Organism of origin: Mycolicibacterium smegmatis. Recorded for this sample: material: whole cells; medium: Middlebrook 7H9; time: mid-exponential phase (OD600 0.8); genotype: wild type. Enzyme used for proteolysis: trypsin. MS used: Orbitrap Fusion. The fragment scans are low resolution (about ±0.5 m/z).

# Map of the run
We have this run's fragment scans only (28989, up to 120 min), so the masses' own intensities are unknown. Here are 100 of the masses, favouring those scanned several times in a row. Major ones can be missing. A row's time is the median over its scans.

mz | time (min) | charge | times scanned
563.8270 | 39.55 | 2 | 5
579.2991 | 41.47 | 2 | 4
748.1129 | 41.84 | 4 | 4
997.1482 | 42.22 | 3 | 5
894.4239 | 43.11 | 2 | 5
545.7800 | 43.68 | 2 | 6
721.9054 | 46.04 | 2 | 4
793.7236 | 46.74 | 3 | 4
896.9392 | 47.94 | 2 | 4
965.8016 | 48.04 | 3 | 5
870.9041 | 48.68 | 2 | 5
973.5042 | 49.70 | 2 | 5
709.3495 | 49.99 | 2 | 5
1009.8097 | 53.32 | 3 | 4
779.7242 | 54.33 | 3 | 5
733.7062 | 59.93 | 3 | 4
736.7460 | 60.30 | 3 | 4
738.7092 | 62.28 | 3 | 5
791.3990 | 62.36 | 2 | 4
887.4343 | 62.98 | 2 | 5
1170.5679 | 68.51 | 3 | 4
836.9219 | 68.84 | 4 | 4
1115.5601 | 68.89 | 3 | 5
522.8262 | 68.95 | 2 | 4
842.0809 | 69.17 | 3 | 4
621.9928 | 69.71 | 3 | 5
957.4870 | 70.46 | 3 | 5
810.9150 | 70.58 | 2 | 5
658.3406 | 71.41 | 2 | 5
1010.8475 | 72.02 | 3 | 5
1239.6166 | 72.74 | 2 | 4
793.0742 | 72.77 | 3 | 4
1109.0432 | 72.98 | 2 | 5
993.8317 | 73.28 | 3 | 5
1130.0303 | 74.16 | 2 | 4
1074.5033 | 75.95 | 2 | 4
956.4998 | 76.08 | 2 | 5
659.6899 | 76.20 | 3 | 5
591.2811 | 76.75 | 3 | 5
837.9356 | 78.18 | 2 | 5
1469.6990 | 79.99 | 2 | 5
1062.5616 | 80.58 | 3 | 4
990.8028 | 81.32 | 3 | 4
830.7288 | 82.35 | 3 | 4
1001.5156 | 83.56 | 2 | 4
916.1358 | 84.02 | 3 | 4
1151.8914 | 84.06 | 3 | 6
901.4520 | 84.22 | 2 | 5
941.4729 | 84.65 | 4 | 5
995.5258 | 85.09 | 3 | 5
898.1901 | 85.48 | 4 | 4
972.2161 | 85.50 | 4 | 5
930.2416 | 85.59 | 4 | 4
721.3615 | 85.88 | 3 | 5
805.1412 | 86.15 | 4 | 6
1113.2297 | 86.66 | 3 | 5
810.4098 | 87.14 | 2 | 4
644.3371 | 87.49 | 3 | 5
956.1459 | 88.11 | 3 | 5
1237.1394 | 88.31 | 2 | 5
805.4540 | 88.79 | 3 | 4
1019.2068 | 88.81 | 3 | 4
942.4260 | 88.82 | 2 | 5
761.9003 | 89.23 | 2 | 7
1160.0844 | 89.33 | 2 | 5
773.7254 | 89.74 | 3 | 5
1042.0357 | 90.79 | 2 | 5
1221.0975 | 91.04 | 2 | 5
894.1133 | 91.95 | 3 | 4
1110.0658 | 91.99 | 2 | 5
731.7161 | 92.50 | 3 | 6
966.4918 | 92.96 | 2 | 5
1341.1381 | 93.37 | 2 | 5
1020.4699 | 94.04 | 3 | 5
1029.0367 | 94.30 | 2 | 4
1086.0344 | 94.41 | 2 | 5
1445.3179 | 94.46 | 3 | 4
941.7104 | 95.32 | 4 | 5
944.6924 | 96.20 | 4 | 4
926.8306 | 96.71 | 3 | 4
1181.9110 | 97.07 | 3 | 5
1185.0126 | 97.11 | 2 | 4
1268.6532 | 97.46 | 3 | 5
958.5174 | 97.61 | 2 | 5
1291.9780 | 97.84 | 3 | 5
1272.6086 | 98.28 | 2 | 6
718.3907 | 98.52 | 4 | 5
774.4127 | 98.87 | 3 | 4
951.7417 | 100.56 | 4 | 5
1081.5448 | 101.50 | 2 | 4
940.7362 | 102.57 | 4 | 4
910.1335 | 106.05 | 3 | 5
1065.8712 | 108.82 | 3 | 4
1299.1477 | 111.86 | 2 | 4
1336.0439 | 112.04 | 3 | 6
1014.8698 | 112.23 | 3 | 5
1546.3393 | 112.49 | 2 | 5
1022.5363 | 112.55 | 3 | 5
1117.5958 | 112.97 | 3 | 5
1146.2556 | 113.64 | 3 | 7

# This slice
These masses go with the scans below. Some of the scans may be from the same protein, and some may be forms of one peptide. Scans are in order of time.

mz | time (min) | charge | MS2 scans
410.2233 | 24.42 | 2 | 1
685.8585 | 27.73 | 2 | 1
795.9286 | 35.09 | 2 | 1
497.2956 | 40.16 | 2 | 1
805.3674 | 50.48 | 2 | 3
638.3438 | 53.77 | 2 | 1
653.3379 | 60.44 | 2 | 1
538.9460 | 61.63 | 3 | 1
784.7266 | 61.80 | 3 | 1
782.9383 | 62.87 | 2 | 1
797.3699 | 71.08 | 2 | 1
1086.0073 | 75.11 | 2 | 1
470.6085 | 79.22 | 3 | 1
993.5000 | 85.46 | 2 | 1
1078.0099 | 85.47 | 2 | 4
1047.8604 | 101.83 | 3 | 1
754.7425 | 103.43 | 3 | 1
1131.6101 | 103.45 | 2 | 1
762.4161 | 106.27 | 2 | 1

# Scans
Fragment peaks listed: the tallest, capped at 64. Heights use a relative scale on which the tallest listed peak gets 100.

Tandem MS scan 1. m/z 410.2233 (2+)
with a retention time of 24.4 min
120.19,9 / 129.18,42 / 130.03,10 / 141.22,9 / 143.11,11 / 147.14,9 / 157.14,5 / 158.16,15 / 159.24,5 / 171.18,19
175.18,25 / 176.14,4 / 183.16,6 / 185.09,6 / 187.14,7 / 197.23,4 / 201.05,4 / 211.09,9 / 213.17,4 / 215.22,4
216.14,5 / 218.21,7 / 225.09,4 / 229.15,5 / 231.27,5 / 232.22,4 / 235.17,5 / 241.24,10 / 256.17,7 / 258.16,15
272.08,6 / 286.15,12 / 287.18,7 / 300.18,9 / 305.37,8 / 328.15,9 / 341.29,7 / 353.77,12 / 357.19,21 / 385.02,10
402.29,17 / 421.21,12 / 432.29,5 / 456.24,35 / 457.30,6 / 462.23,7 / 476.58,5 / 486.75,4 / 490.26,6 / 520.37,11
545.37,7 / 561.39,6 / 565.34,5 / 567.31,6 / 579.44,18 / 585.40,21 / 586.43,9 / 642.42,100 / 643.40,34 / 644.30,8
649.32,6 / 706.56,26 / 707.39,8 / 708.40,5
Labelled peaks:
ion	m/z
y1 +R	175.18
y3 +VM[Oxidation]	421.21
y4 +V	520.37
y5 +E	649.32
y6 +G	706.56
y6(2+)	353.77
b2 +IG	171.18
b3 +E	300.18
y1-H2O	157.14
y1-NH3	158.16
a2	143.11
y6 13C	707.39
Assignment: IGEVVM[Oxidation]R [secure, 99%]
From: Urease subunit alpha (ureC, A0QYE0)

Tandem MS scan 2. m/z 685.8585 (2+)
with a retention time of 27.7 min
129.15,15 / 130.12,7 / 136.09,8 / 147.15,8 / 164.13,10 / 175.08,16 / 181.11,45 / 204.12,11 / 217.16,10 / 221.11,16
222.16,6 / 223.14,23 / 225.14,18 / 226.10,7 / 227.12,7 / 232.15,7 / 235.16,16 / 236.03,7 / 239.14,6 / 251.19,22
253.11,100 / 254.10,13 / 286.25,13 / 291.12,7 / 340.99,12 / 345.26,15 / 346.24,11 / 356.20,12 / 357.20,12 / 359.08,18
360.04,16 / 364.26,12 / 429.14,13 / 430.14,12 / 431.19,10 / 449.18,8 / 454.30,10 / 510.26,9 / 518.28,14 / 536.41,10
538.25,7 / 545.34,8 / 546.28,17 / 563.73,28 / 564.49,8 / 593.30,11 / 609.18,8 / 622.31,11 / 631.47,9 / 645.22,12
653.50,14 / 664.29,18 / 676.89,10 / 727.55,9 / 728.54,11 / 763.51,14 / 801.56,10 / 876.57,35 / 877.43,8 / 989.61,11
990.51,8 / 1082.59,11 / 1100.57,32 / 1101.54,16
Labelled peaks:
ion	m/z
y1 +K	147.15
y2 +G	204.12
y3 +S	291.12
y5 +TG	449.18
y6 +S	536.41
y7 +G	593.30
y8 +A	664.29
y9 +V	763.51
y10 +L	876.57
y11 +L	989.61
y1-H2O	129.15
y6-H2O	518.28
b3-H2O	364.26
a2	217.16
precursor-H2O(2+)	676.89
y10 13C	877.43
y11 13C	990.51
Assignment: M[Oxidation]PHLLVAGSTGSGK [secure, 99%]
From: DNA translocase FtsK (MSMEG_2690, A0QVT6)

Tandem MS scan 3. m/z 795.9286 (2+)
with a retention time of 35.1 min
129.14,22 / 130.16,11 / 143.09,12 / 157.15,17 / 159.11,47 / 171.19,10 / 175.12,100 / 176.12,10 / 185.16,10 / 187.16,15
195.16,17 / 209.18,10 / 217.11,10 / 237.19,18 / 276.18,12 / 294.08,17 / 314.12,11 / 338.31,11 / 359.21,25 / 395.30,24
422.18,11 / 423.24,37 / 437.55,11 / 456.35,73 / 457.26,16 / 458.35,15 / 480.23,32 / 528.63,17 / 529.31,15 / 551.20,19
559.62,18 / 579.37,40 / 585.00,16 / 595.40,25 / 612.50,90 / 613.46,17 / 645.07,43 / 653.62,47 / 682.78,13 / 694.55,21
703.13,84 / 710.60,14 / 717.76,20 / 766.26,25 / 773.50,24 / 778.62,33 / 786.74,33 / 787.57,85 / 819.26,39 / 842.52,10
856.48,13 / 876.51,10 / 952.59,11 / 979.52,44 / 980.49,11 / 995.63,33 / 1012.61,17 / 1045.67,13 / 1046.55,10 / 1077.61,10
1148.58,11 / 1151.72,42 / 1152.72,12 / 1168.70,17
Labelled peaks:
ion	m/z
y1 +R	175.12
y3 +LA	359.21
y4 +P	456.35
y5 +R	612.50
y8 +WVD	1012.61
y10 +GV	1168.70
y10(2+)	585.00
y11(2+) +H	653.62
y12(2+) +V	703.13
b2 +GE	187.16
b4 +VH	423.24
b5 +G	480.23
b6 +V	579.37
b9 +WVD	979.52
y1-H2O	157.15
y5-NH3	595.40
y8-NH3	995.63
y10-NH3	1151.72
a4	395.30
precursor-H2O(2+)	786.74
y4 13C	457.26
y5 13C	613.46
b9 13C	980.49
y10-NH3 13C	1152.72
Assignment: GEVHGVWVDRPLAR [secure, 99%]
From: Alpha-1,4-glucan:maltose-1-phosphate maltosyltransferase (glgE, Q9RP48)

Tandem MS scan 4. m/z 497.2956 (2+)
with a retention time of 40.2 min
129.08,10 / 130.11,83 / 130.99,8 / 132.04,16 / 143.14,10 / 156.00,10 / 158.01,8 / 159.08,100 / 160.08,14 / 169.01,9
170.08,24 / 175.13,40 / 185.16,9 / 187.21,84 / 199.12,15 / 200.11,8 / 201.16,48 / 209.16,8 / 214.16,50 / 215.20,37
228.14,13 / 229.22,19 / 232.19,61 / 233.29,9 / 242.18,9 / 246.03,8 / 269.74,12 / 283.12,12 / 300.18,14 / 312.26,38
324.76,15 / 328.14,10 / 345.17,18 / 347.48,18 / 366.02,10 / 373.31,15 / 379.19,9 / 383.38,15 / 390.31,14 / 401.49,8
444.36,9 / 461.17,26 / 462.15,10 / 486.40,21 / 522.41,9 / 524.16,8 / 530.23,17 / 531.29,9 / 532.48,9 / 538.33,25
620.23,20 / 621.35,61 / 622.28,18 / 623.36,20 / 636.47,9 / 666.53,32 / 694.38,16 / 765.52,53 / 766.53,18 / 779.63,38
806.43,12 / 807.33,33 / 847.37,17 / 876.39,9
Labelled peaks:
ion	m/z
y1 +R	175.13
y3 +VV	373.31
y4 +L	486.40
y5 +H	623.36
y5(2+)	312.26
y6 +A	694.38
y7 +A	765.52
y7(2+)	383.38
b2 +DL	229.22
b3 +A	300.18
b6 +AHL	621.35
y1-NH3	158.01
b8-H2O(2+)	401.49
a2	201.16
b6 13C	622.28
y7 13C	766.53
Assignment: DLAAHLVVR [secure, 99%]
From: Mycothiol-dependent maleylpyruvate isomerase metal-binding domain-containing protein (MSMEG_0703, A0QQC2)

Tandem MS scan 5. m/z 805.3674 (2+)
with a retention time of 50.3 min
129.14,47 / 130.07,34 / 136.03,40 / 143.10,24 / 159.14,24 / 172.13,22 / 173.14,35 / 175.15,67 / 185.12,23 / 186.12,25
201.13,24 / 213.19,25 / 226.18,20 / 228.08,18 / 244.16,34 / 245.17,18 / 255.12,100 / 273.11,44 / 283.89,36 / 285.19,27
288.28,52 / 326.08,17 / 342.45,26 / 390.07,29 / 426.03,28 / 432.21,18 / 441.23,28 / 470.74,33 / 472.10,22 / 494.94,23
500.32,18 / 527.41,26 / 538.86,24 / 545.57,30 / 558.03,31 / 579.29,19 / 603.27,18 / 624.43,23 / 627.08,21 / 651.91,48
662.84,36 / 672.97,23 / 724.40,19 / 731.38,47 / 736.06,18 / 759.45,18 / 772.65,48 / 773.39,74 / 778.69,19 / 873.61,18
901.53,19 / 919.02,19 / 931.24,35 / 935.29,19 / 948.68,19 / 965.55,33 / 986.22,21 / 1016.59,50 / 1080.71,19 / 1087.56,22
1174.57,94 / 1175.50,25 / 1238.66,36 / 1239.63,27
Labelled peaks:
ion	m/z
y1 +R	175.15
y2 +L	288.28
y5 +WEQ	731.38
y7 +SM[Oxidation]	965.55
y10 +SAD	1238.66
b2 +GN	172.13
b3 +T	273.11
y4-H2O	527.41
b3-H2O	255.12
b5-H2O	441.23
imm(W)	159.14
y10 13C	1239.63
Assignment: GNTVSADSM[Oxidation]WEQLR [secure, 99%]
From: Urease subunit alpha (ureC, A0QYE0)

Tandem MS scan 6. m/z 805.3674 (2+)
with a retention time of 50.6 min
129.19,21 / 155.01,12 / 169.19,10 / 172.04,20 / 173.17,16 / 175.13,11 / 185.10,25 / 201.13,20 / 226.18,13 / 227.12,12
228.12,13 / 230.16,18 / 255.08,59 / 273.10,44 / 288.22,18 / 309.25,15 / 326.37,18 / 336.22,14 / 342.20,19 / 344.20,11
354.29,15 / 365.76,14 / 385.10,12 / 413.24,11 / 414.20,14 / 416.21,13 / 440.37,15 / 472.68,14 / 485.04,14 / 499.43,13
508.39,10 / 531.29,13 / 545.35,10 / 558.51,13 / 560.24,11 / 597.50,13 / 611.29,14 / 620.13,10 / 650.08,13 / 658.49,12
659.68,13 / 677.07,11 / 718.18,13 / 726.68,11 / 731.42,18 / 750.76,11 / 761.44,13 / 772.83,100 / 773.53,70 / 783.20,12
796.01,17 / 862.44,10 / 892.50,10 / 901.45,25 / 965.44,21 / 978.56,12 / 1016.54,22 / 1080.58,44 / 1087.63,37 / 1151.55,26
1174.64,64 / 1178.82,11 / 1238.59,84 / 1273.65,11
The same precursor as scan 5 and at about the same time. Recurring here: scan 5's b2, b3, y1, y2, y5, y7 and y10.
Labelled peaks:
ion	m/z
y1 +R	175.13
y2 +L	288.22
y3 +Q	416.21
y4 +E	545.35
y5 +W	731.42
y7 +SM[Oxidation]	965.44
y8 +D	1080.58
y9 +A	1151.55
y10 +S	1238.59
b2 +GN	172.04
b3 +T	273.10
b2-NH3	155.01
b3-H2O	255.08
b4-H2O	354.29
b9-NH3	862.44
a4	344.20
Assignment: GNTVSADSM[Oxidation]WEQLR [secure, 99%]
From: Urease subunit alpha (ureC, A0QYE0)

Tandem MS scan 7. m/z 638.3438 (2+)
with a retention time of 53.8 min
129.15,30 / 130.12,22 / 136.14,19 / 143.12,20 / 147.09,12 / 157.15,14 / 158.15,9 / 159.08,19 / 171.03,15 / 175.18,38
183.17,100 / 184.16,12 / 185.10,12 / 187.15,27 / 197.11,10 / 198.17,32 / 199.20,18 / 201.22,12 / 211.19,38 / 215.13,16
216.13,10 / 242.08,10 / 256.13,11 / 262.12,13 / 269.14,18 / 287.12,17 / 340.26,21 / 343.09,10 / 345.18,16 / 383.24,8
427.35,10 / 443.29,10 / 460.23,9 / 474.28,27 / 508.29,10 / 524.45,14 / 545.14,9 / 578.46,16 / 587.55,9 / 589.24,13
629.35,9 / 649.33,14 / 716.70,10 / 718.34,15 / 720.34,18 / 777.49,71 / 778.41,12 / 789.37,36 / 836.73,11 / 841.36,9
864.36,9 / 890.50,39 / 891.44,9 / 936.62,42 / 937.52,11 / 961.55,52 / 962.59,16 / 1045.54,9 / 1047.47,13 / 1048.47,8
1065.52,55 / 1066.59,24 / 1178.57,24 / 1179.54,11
Labelled peaks:
ion	m/z
y1 +R	175.18
y5	578.46
y6 +A	649.33
y7 +A	720.34
y8 +G	777.49
y9 +L	890.50
y10 +A	961.55
b3 +GSA	216.13
y1-H2O	157.15
b3-H2O	198.17
a4	287.12
precursor-H2O(2+)	629.35
y8 13C	778.41
y9 13C	891.44
y10 13C	962.59
Assignment: GSAVALGAAAFNAR [secure, 99%]
From: ThiF family protein (MSMEG_2198, A0QUG4)

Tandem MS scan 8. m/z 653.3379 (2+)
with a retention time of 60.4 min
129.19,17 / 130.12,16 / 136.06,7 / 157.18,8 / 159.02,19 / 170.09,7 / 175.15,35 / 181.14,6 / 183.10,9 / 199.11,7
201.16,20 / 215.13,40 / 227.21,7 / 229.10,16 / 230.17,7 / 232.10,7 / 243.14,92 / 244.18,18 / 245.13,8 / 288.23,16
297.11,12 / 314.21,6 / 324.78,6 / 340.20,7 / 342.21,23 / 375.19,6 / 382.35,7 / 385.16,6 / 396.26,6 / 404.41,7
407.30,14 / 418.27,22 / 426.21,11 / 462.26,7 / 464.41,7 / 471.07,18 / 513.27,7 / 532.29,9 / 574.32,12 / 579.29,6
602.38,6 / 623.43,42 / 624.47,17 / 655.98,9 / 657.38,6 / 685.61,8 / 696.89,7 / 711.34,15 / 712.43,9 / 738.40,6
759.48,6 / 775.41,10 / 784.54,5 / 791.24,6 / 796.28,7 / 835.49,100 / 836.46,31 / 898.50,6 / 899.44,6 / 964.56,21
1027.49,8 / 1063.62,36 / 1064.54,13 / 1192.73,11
Labelled peaks:
ion	m/z
y1 +R	175.15
y3 +TV	375.19
y5 +TF	623.43
y6 +D	738.40
y7 +P	835.49
y7(2+)	418.27
y8 +E	964.56
y9 +V	1063.62
y9(2+)	532.29
y10 +E	1192.73
b2 +IE	243.14
b3 +V	342.21
b7	784.54
y1-H2O	157.18
a2	215.13
a3	314.21
y5 13C	624.47
y7 13C	836.46
y9 13C	1064.54
Assignment: IEVEPDTFTVR [secure, 99%]
From: Urease subunit alpha (ureC, A0QYE0)

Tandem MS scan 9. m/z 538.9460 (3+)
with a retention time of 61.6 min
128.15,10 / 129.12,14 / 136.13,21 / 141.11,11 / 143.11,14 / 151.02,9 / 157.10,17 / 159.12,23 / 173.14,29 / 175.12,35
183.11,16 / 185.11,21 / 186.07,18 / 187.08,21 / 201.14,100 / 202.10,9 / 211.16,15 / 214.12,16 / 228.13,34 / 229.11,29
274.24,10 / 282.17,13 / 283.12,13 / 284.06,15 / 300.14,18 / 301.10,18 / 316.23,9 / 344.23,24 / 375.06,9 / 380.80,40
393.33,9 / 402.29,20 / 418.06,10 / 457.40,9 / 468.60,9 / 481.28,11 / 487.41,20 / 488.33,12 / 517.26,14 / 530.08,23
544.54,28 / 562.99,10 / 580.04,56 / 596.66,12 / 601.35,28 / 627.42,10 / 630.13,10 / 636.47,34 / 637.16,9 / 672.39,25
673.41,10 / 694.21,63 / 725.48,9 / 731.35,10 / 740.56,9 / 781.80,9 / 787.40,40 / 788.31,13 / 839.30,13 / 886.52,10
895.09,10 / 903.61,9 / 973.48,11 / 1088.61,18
Labelled peaks:
ion	m/z
y1 +R	175.12
y3 +FA	393.33
y5 +AH	601.35
y6 +A	672.39
y7 +D	787.40
y8 +V	886.52
y9 +S	973.48
y9(2+)	487.41
y10 +D	1088.61
y13(2+) +VSL	694.21
b2 +IN	228.13
y1-H2O	157.10
b2-NH3	211.16
y6 13C	673.41
y7 13C	788.31
Assignment: INVSLDSVDAAHFAR [secure, 99%]
From: GTP 3',8-cyclase (moaA, A0R443)

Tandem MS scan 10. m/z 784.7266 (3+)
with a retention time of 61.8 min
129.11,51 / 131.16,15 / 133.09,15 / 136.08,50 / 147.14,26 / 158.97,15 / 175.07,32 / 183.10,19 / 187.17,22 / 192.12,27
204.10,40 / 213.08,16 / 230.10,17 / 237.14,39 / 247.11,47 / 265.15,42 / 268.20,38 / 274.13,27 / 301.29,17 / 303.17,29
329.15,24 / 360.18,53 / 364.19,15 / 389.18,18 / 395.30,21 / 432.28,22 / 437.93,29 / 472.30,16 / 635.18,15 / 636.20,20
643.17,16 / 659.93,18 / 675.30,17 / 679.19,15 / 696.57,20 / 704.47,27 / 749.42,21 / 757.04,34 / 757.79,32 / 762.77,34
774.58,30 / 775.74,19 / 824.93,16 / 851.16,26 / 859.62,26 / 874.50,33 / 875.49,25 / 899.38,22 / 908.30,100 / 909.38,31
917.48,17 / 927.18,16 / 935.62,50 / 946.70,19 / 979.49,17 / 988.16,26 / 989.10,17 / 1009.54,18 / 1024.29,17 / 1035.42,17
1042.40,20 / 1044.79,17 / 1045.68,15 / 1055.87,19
Labelled peaks:
ion	m/z
y1 +K	147.14
y2 +G	204.10
y3 +V	303.17
y4 +E	432.28
y7 +GSV	675.30
y9 +EI	917.48
y15(2+)	774.58
y17(2+) +AV	859.62
y18(2+) +P	908.30
y19(2+) +C[Carbamidomethyl]	988.16
y20(2+) +I	1044.79
b2 +YT	265.15
b5 +IC[Carbamidomethyl]P	635.18
y1-H2O	129.11
y2-NH3	187.17
b2-H2O	247.11
b3-H2O	360.18
a2	237.14
imm(Y)	136.08
Assignment: YTIC[Carbamidomethyl]PAVAHGLDHEIGSVEVGK [secure, 99%]
From: Urease subunit alpha (ureC, A0QYE0)

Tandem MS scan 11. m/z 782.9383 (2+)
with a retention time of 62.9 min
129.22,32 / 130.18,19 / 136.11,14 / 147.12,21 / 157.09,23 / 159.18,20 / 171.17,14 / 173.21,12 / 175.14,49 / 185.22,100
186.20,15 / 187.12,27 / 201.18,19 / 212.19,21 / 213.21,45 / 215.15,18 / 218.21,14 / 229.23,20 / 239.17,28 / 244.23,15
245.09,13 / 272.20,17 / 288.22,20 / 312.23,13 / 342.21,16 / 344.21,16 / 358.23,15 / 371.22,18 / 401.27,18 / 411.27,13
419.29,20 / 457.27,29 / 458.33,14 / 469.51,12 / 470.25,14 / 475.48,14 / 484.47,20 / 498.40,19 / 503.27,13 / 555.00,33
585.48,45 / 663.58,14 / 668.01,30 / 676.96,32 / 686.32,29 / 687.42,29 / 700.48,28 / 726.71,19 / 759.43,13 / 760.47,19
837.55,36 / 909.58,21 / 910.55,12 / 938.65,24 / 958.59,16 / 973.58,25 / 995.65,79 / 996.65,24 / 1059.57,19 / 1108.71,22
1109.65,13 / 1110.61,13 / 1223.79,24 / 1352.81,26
Labelled peaks:
ion	m/z
y1 +R	175.14
y2 +L	288.22
y3 +I	401.27
y5 +AL	585.48
y6 +D	700.48
y7 +H	837.55
y7(2+)	419.29
y8 +T	938.65
y9 +G	995.65
y9(2+)	498.40
y10 +L	1108.71
y10(2+)	555.00
y11 +D	1223.79
y12 +E	1352.81
y12(2+)	676.96
y13(2+) +V	726.71
b2 +LV	213.21
b3 +E	342.21
b4 +D	457.27
y1-H2O	157.09
a2	185.22
y9 13C	996.65
y10 13C	1109.65
Assignment: LVEDLGTHDALILR [secure, 99%]
From: Class II aldolase/adducin (MSMEI_6680, I7GG84)

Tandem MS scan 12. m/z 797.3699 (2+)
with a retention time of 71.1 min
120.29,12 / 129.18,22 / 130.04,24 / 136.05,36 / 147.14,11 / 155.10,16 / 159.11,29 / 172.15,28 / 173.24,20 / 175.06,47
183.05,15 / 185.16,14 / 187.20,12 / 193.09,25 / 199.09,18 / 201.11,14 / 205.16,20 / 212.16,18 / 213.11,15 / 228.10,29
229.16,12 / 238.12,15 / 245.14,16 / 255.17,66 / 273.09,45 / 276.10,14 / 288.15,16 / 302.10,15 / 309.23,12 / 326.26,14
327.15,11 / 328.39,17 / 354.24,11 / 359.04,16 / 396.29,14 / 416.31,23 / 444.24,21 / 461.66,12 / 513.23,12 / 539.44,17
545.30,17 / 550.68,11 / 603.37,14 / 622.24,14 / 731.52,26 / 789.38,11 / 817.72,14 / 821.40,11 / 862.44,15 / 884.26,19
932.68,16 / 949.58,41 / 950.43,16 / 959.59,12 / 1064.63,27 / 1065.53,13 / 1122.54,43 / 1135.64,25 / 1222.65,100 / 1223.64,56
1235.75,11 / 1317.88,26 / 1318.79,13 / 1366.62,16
Against scan 5, this peptide measures about 15.99 Da lighter. Shared peaks include that scan's b2, b3, y1, y2 and y5. Moved by the same mass: that scan's y7 to 949.58, y10 to 1222.65.
Labelled peaks:
ion	m/z
y1 +R	175.06
y2 +L	288.15
y3 +Q	416.31
y4 +E	545.30
y5 +W	731.52
y6 +M	862.44
y7 +S	949.58
y8 +D	1064.63
y9 +A	1135.64
y10 +S	1222.65
b2 +GN	172.15
b3 +T	273.09
b2-NH3	155.10
b3-H2O	255.17
b4-H2O	354.24
b6-NH3	513.23
a3	245.14
imm(W)	159.11
y7 13C	950.43
y8 13C	1065.53
y10 13C	1223.64
Assignment: GNTVSADSMWEQLR [secure, 99%]
From: Urease subunit alpha (ureC, A0QYE0)

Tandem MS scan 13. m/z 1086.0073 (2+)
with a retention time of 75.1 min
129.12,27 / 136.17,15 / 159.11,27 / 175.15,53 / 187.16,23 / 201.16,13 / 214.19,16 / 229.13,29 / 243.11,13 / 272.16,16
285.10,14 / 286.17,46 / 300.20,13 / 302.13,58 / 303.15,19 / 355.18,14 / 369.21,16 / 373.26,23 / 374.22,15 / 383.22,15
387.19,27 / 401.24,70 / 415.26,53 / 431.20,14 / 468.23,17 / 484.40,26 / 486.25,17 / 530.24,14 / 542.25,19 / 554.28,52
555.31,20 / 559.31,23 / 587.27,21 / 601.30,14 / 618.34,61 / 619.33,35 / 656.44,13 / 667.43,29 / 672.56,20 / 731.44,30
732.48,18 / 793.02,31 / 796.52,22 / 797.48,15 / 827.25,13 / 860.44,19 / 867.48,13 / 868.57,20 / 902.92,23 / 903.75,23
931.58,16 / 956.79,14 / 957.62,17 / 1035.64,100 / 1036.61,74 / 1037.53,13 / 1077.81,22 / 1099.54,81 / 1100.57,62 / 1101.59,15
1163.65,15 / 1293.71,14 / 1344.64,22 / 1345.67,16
Labelled peaks:
ion	m/z
y1 +R	175.15
y3 +AQ	374.22
y5 +PM[Oxidation]	618.34
y6 +L	731.44
y7 +E	860.44
y8 +A	931.58
y10 +PA	1099.54
b2 +ID	229.13
b3 +G	286.17
b4 +E	415.26
y2-H2O	285.10
y5-NH3	601.30
a2	201.16
a4	387.19
a5	486.25
imm(W)	159.11
y6 13C	732.48
y10 13C	1100.57
Assignment: IDGEVWDEQPAAELPM[Oxidation]AQR [secure, 99%]
From: Urease subunit alpha (ureC, A0QYE0)

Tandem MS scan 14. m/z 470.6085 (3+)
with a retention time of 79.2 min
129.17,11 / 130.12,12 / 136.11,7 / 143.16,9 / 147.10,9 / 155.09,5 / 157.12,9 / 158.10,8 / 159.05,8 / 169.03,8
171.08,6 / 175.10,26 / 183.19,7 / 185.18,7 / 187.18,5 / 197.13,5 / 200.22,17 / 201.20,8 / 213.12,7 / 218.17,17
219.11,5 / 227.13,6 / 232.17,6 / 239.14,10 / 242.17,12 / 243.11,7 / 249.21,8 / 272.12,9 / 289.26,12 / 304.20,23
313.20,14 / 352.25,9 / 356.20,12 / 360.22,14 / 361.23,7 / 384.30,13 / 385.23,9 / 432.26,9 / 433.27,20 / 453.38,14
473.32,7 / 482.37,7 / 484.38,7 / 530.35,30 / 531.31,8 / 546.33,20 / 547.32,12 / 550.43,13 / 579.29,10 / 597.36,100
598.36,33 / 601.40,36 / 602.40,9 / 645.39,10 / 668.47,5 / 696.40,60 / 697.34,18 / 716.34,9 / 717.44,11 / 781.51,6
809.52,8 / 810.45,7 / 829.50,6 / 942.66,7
Labelled peaks:
ion	m/z
y1 +K	147.10
y2 +A	218.17
y3 +A	289.26
y4 +A	360.22
y5 +L	473.32
y6 +G	530.35
y7 +A	601.40
b2 +DR	272.12
b4 +LP	482.37
b5 +D	597.36
b6 +V	696.40
b7 +L	809.52
y1-H2O	129.17
y1-NH3	130.12
y2-H2O	200.22
b5-H2O	579.29
y6 13C	531.31
b5 13C	598.36
y7 13C	602.40
b6 13C	697.34
Assignment: DRLPDVLAGLAAAK [secure, 99%]
From: GTP 3',8-cyclase (moaA, A0R443)

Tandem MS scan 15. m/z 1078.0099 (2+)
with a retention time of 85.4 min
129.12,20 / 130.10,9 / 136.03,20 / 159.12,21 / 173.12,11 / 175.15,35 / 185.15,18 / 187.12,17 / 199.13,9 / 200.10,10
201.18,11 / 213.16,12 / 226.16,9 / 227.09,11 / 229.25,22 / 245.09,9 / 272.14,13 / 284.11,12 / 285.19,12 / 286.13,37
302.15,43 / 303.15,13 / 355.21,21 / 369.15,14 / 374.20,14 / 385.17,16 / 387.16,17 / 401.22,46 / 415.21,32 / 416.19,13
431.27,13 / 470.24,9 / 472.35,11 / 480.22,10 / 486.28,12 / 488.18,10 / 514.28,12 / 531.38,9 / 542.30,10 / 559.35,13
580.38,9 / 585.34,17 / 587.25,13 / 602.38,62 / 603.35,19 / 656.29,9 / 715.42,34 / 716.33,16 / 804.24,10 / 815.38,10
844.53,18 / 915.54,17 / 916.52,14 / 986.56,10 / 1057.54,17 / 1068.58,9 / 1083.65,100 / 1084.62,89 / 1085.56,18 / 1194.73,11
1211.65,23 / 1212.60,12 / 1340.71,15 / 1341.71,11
Relative to scan 13, this peptide measures about 15.99 Da lighter. Recurring here: scan 13's b2, b3, b4, y1 and y3. Shifted by that mass: that scan's y5 to 602.38, y6 to 715.42, y7 to 844.53, y8 to 915.54, y10 to 1083.65.
Labelled peaks:
ion	m/z
y1 +R	175.15
y3 +AQ	374.20
y5 +PM	602.38
y6 +L	715.42
y7 +E	844.53
y8 +A	915.54
y9 +A	986.56
y10 +P	1083.65
y10(2+)	542.30
y11 +Q	1211.65
y12 +E	1340.71
b2 +ID	229.25
b3 +G	286.13
b4 +E	415.21
b5 +V	514.28
b7 +WD	815.38
y2-H2O	285.19
y5-NH3	585.34
a2	201.18
a4	387.16
a5	486.28
imm(W)	159.12
y5 13C	603.35
y6 13C	716.33
y11 13C	1212.60
y12 13C	1341.71
Assignment: IDGEVWDEQPAAELPMAQR [secure, 99%]
From: Urease subunit alpha (ureC, A0QYE0)

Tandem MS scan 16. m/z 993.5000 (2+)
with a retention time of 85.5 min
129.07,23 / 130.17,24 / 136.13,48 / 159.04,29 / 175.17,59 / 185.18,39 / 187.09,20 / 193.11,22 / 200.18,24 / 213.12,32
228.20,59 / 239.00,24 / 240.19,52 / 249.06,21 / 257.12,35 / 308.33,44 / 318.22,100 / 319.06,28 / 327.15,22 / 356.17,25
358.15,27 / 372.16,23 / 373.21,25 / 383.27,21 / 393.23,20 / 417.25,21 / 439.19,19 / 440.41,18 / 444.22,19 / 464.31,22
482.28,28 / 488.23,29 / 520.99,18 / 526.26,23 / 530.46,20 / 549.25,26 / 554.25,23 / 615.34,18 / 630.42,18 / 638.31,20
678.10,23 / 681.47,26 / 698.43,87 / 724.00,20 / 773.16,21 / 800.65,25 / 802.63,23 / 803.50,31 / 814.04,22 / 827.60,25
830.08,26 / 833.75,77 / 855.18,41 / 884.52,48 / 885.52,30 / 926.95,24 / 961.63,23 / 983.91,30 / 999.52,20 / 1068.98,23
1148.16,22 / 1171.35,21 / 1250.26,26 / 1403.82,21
Labelled peaks:
ion	m/z
y1 +R	175.17
y3 +LE	417.25
y4 +L	530.46
y6 +PA	698.43
y7 +W	884.52
y8 +D	999.52
y12	1403.82
b2 +VQ	228.20
b3 +Q	356.17
y6-NH3	681.47
a2	200.18
imm(W)	159.04
y7 13C	885.52
Assignment: VQQQVTDSTDWPALLER [secure, 99%]
From: Mycothiol-dependent maleylpyruvate isomerase metal-binding domain-containing protein (MSMEG_0703, A0QQC2)

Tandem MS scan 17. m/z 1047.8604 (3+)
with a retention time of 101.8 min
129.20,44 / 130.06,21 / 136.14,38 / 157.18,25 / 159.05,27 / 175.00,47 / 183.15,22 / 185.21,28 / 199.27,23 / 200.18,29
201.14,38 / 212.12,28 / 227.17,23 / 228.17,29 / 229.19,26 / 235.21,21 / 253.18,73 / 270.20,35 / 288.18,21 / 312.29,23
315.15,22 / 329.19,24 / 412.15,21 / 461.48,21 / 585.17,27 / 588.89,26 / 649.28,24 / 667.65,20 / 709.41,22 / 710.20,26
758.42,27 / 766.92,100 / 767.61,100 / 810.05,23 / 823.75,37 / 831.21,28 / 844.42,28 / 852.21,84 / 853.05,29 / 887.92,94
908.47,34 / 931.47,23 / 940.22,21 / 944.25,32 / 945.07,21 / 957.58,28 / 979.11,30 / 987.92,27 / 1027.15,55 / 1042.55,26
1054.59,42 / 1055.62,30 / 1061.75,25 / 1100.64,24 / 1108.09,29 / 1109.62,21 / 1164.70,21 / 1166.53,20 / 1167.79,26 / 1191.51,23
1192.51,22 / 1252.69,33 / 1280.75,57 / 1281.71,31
Labelled peaks:
ion	m/z
y1 +R	175.00
y6	649.28
y9 +GSD	908.47
y18(2+)	931.47
y22(2+)	1166.53
b2 +IR	270.20
b10	1054.59
b11 +L	1167.79
b12 +L	1280.75
b13(2+) +H	709.41
b14(2+) +D	766.92
b15(2+) +I	823.75
b16(2+) +G	852.21
b17(2+) +A	887.92
b18(2+) +I	944.25
y1-H2O	157.18
b2-NH3	253.18
y19(2+) or b19(2+)	987.92
b10 13C	1055.62
b12 13C	1281.71
Assignment: IRPSTIAAEDLLHDIGAISM[Oxidation]IGSDAQAM[Oxidation]GR [secure, 99%]
From: Urease subunit alpha (ureC, A0QYE0)

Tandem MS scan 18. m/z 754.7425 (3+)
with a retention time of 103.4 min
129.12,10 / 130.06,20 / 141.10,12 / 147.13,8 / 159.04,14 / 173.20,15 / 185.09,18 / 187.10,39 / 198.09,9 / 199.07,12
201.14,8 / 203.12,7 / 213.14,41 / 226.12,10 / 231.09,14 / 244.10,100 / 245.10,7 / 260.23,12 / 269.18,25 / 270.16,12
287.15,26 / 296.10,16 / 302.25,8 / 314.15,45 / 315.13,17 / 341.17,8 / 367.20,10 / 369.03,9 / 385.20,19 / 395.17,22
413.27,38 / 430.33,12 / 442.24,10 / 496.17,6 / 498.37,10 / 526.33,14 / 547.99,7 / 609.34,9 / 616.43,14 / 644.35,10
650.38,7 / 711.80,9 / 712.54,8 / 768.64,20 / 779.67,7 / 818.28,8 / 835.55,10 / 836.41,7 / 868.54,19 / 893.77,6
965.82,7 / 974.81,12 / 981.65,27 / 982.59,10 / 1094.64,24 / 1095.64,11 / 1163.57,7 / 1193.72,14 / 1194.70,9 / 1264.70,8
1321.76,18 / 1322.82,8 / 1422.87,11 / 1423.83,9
Labelled peaks:
ion	m/z
y1 +K	147.13
y2 +I	260.23
y4 +GI	430.33
y5 +W	616.43
y8 +LDH	981.65
y9 +I	1094.64
y9(2+)	547.99
y10 +V	1193.72
y11 +A	1264.70
y12 +G	1321.76
y13 +T	1422.87
y13(2+)	711.80
y14(2+) +I	768.64
y15(2+) +V	818.28
y18(2+) +PDT	974.81
y18(3+)	650.38
b2 +AD	187.10
b3 +G	244.10
y1-H2O	129.12
y1-NH3	130.06
y4-NH3	413.27
b3-H2O	226.12
b12-H2O(2+)	526.33
a4	287.15
y7 or y16(2+)	868.54
imm(W)	159.04
y8 13C	982.59
y9 13C	1095.64
y10 13C	1194.70
y12 13C	1322.82
y13 13C	1423.83
Assignment: ADGAPDTVITGAVILDHWGIIK [secure, 99%]
From: Urease subunit alpha (ureC, A0QYE0)

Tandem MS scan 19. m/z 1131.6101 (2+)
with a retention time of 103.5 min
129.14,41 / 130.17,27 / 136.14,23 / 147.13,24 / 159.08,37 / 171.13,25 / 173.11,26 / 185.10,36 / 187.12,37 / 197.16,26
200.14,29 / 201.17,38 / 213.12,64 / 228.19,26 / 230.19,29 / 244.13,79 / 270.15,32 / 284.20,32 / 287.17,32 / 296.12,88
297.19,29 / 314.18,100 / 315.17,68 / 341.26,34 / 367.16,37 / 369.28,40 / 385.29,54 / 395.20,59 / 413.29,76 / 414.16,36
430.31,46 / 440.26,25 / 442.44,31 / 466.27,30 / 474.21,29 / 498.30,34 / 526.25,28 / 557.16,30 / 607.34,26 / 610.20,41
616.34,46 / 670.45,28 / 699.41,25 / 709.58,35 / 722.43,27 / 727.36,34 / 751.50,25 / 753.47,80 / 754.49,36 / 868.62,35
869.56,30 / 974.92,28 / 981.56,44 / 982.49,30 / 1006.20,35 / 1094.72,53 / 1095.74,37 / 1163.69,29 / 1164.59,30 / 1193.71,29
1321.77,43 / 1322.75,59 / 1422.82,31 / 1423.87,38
The same neutral mass as scan 18, in a different charge state and at about the same time. Recurring here: scan 18's y4, y5, y8, y9, y10, y12, y13 and y18(2+).
Labelled peaks:
ion	m/z
y1 +K	147.13
y4 +GII	430.31
y5 +W	616.34
y6 +H	753.47
y8 +LD	981.56
y9 +I	1094.72
y10 +V	1193.71
y12 +GA	1321.77
y13 +T	1422.82
y18(2+)	974.92
b2 +AD	187.12
b3 +G	244.13
b8	727.36
y1-H2O	129.14
b7-H2O	610.20
a4	287.17
a8	699.41
y7 or y16(2+)	868.62
y6 13C	754.49
y8 13C	982.49
y9 13C	1095.74
Assignment: ADGAPDTVITGAVILDHWGIIK [secure, 99%]
From: Urease subunit alpha (ureC, A0QYE0)

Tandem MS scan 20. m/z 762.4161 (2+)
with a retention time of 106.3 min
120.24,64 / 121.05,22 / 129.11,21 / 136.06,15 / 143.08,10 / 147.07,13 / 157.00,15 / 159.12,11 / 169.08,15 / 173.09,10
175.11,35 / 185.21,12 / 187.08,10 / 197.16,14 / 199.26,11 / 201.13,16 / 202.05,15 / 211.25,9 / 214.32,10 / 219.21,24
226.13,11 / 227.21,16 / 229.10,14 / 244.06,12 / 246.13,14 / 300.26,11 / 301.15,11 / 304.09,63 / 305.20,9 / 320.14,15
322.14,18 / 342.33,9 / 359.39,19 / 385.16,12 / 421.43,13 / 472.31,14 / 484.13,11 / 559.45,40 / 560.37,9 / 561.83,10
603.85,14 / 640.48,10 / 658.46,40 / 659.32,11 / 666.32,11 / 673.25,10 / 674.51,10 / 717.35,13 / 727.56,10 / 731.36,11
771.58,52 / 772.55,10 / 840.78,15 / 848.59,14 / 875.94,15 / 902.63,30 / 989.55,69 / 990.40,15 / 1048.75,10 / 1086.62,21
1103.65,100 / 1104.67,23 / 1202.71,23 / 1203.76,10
Labelled peaks:
ion	m/z
y2 +AR	246.13
y3 +L	359.39
y4 +L	472.31
y5 +S	559.45
y6 +V	658.46
y7 +L	771.58
y8 +M	902.63
y9 +S	989.55
y10 +N	1103.65
y11 +V	1202.71
b3 +SSF	322.14
y6-H2O	640.48
y10-NH3	1086.62
b2-H2O	157.00
b3-H2O	304.09
a2	147.07
y1 or b2	175.11
imm(F)	120.24
y5 13C	560.37
y6 13C	659.32
y7 13C	772.55
y9 13C	990.40
y10 13C	1104.67
y11 13C	1203.76
Assignment: SSFVNSMLVSLLAR [secure, 99%]
From: DNA translocase FtsK (MSMEG_2690, A0QVT6)

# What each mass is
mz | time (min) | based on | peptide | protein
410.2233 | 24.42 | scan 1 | IGEVVM[Oxidation]R | ureC
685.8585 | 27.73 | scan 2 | M[Oxidation]PHLLVAGSTGSGK | DNA translocase FtsK (A0QVT6)
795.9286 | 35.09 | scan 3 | GEVHGVWVDRPLAR | glgE
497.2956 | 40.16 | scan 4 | DLAAHLVVR | Mycothiol-dependent maleylpyruvate isomerase metal-binding domain-containing protein (A0QQC2)
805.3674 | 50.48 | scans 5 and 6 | GNTVSADSM[Oxidation]WEQLR | ureC
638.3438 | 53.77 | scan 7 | GSAVALGAAAFNAR | ThiF family protein (A0QUG4)
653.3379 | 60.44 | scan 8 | IEVEPDTFTVR | ureC
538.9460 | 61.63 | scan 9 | INVSLDSVDAAHFAR | moaA
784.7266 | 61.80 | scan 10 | YTIC[Carbamidomethyl]PAVAHGLDHEIGSVEVGK | ureC
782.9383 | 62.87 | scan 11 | LVEDLGTHDALILR | Class II aldolase/adducin (I7GG84)
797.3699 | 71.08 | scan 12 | GNTVSADSMWEQLR | ureC
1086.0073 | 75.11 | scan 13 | IDGEVWDEQPAAELPM[Oxidation]AQR | ureC
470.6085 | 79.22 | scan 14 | DRLPDVLAGLAAAK | moaA
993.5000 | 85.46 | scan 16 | VQQQVTDSTDWPALLER | Mycothiol-dependent maleylpyruvate isomerase metal-binding domain-containing protein (A0QQC2)
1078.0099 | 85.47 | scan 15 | IDGEVWDEQPAAELPMAQR | ureC
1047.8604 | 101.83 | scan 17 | IRPSTIAAEDLLHDIGAISM[Oxidation]IGSDAQAM[Oxidation]GR | ureC
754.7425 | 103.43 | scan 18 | ADGAPDTVITGAVILDHWGIIK | ureC
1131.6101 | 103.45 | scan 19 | ADGAPDTVITGAVILDHWGIIK | ureC
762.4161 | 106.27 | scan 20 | SSFVNSMLVSLLAR | DNA translocase FtsK (A0QVT6)

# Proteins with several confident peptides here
- Scans 1, 5, 6, 8, 10, 12, 13, 15, 17, 18 and 19: 7 peptides of Urease subunit alpha (ureC, A0QYE0). These scans cover residues 67-88, 204-217, 344-380, 417-438 and 544-573 of its 577 residues.
- Scans 2 and 20: 2 peptides of DNA translocase FtsK (MSMEG_2690, A0QVT6). These scans cover residues 571-598 of its 926 residues.
- Scans 4 and 16: 2 peptides of Mycothiol-dependent maleylpyruvate isomerase metal-binding domain-containing protein (MSMEG_0703, A0QQC2). These scans cover residues 33-41 and 63-79 of its 207 residues.
- Scans 9 and 14: 2 peptides of GTP 3',8-cyclase (moaA, A0R443). These scans cover residues 146-160 and 165-178 of its 361 residues.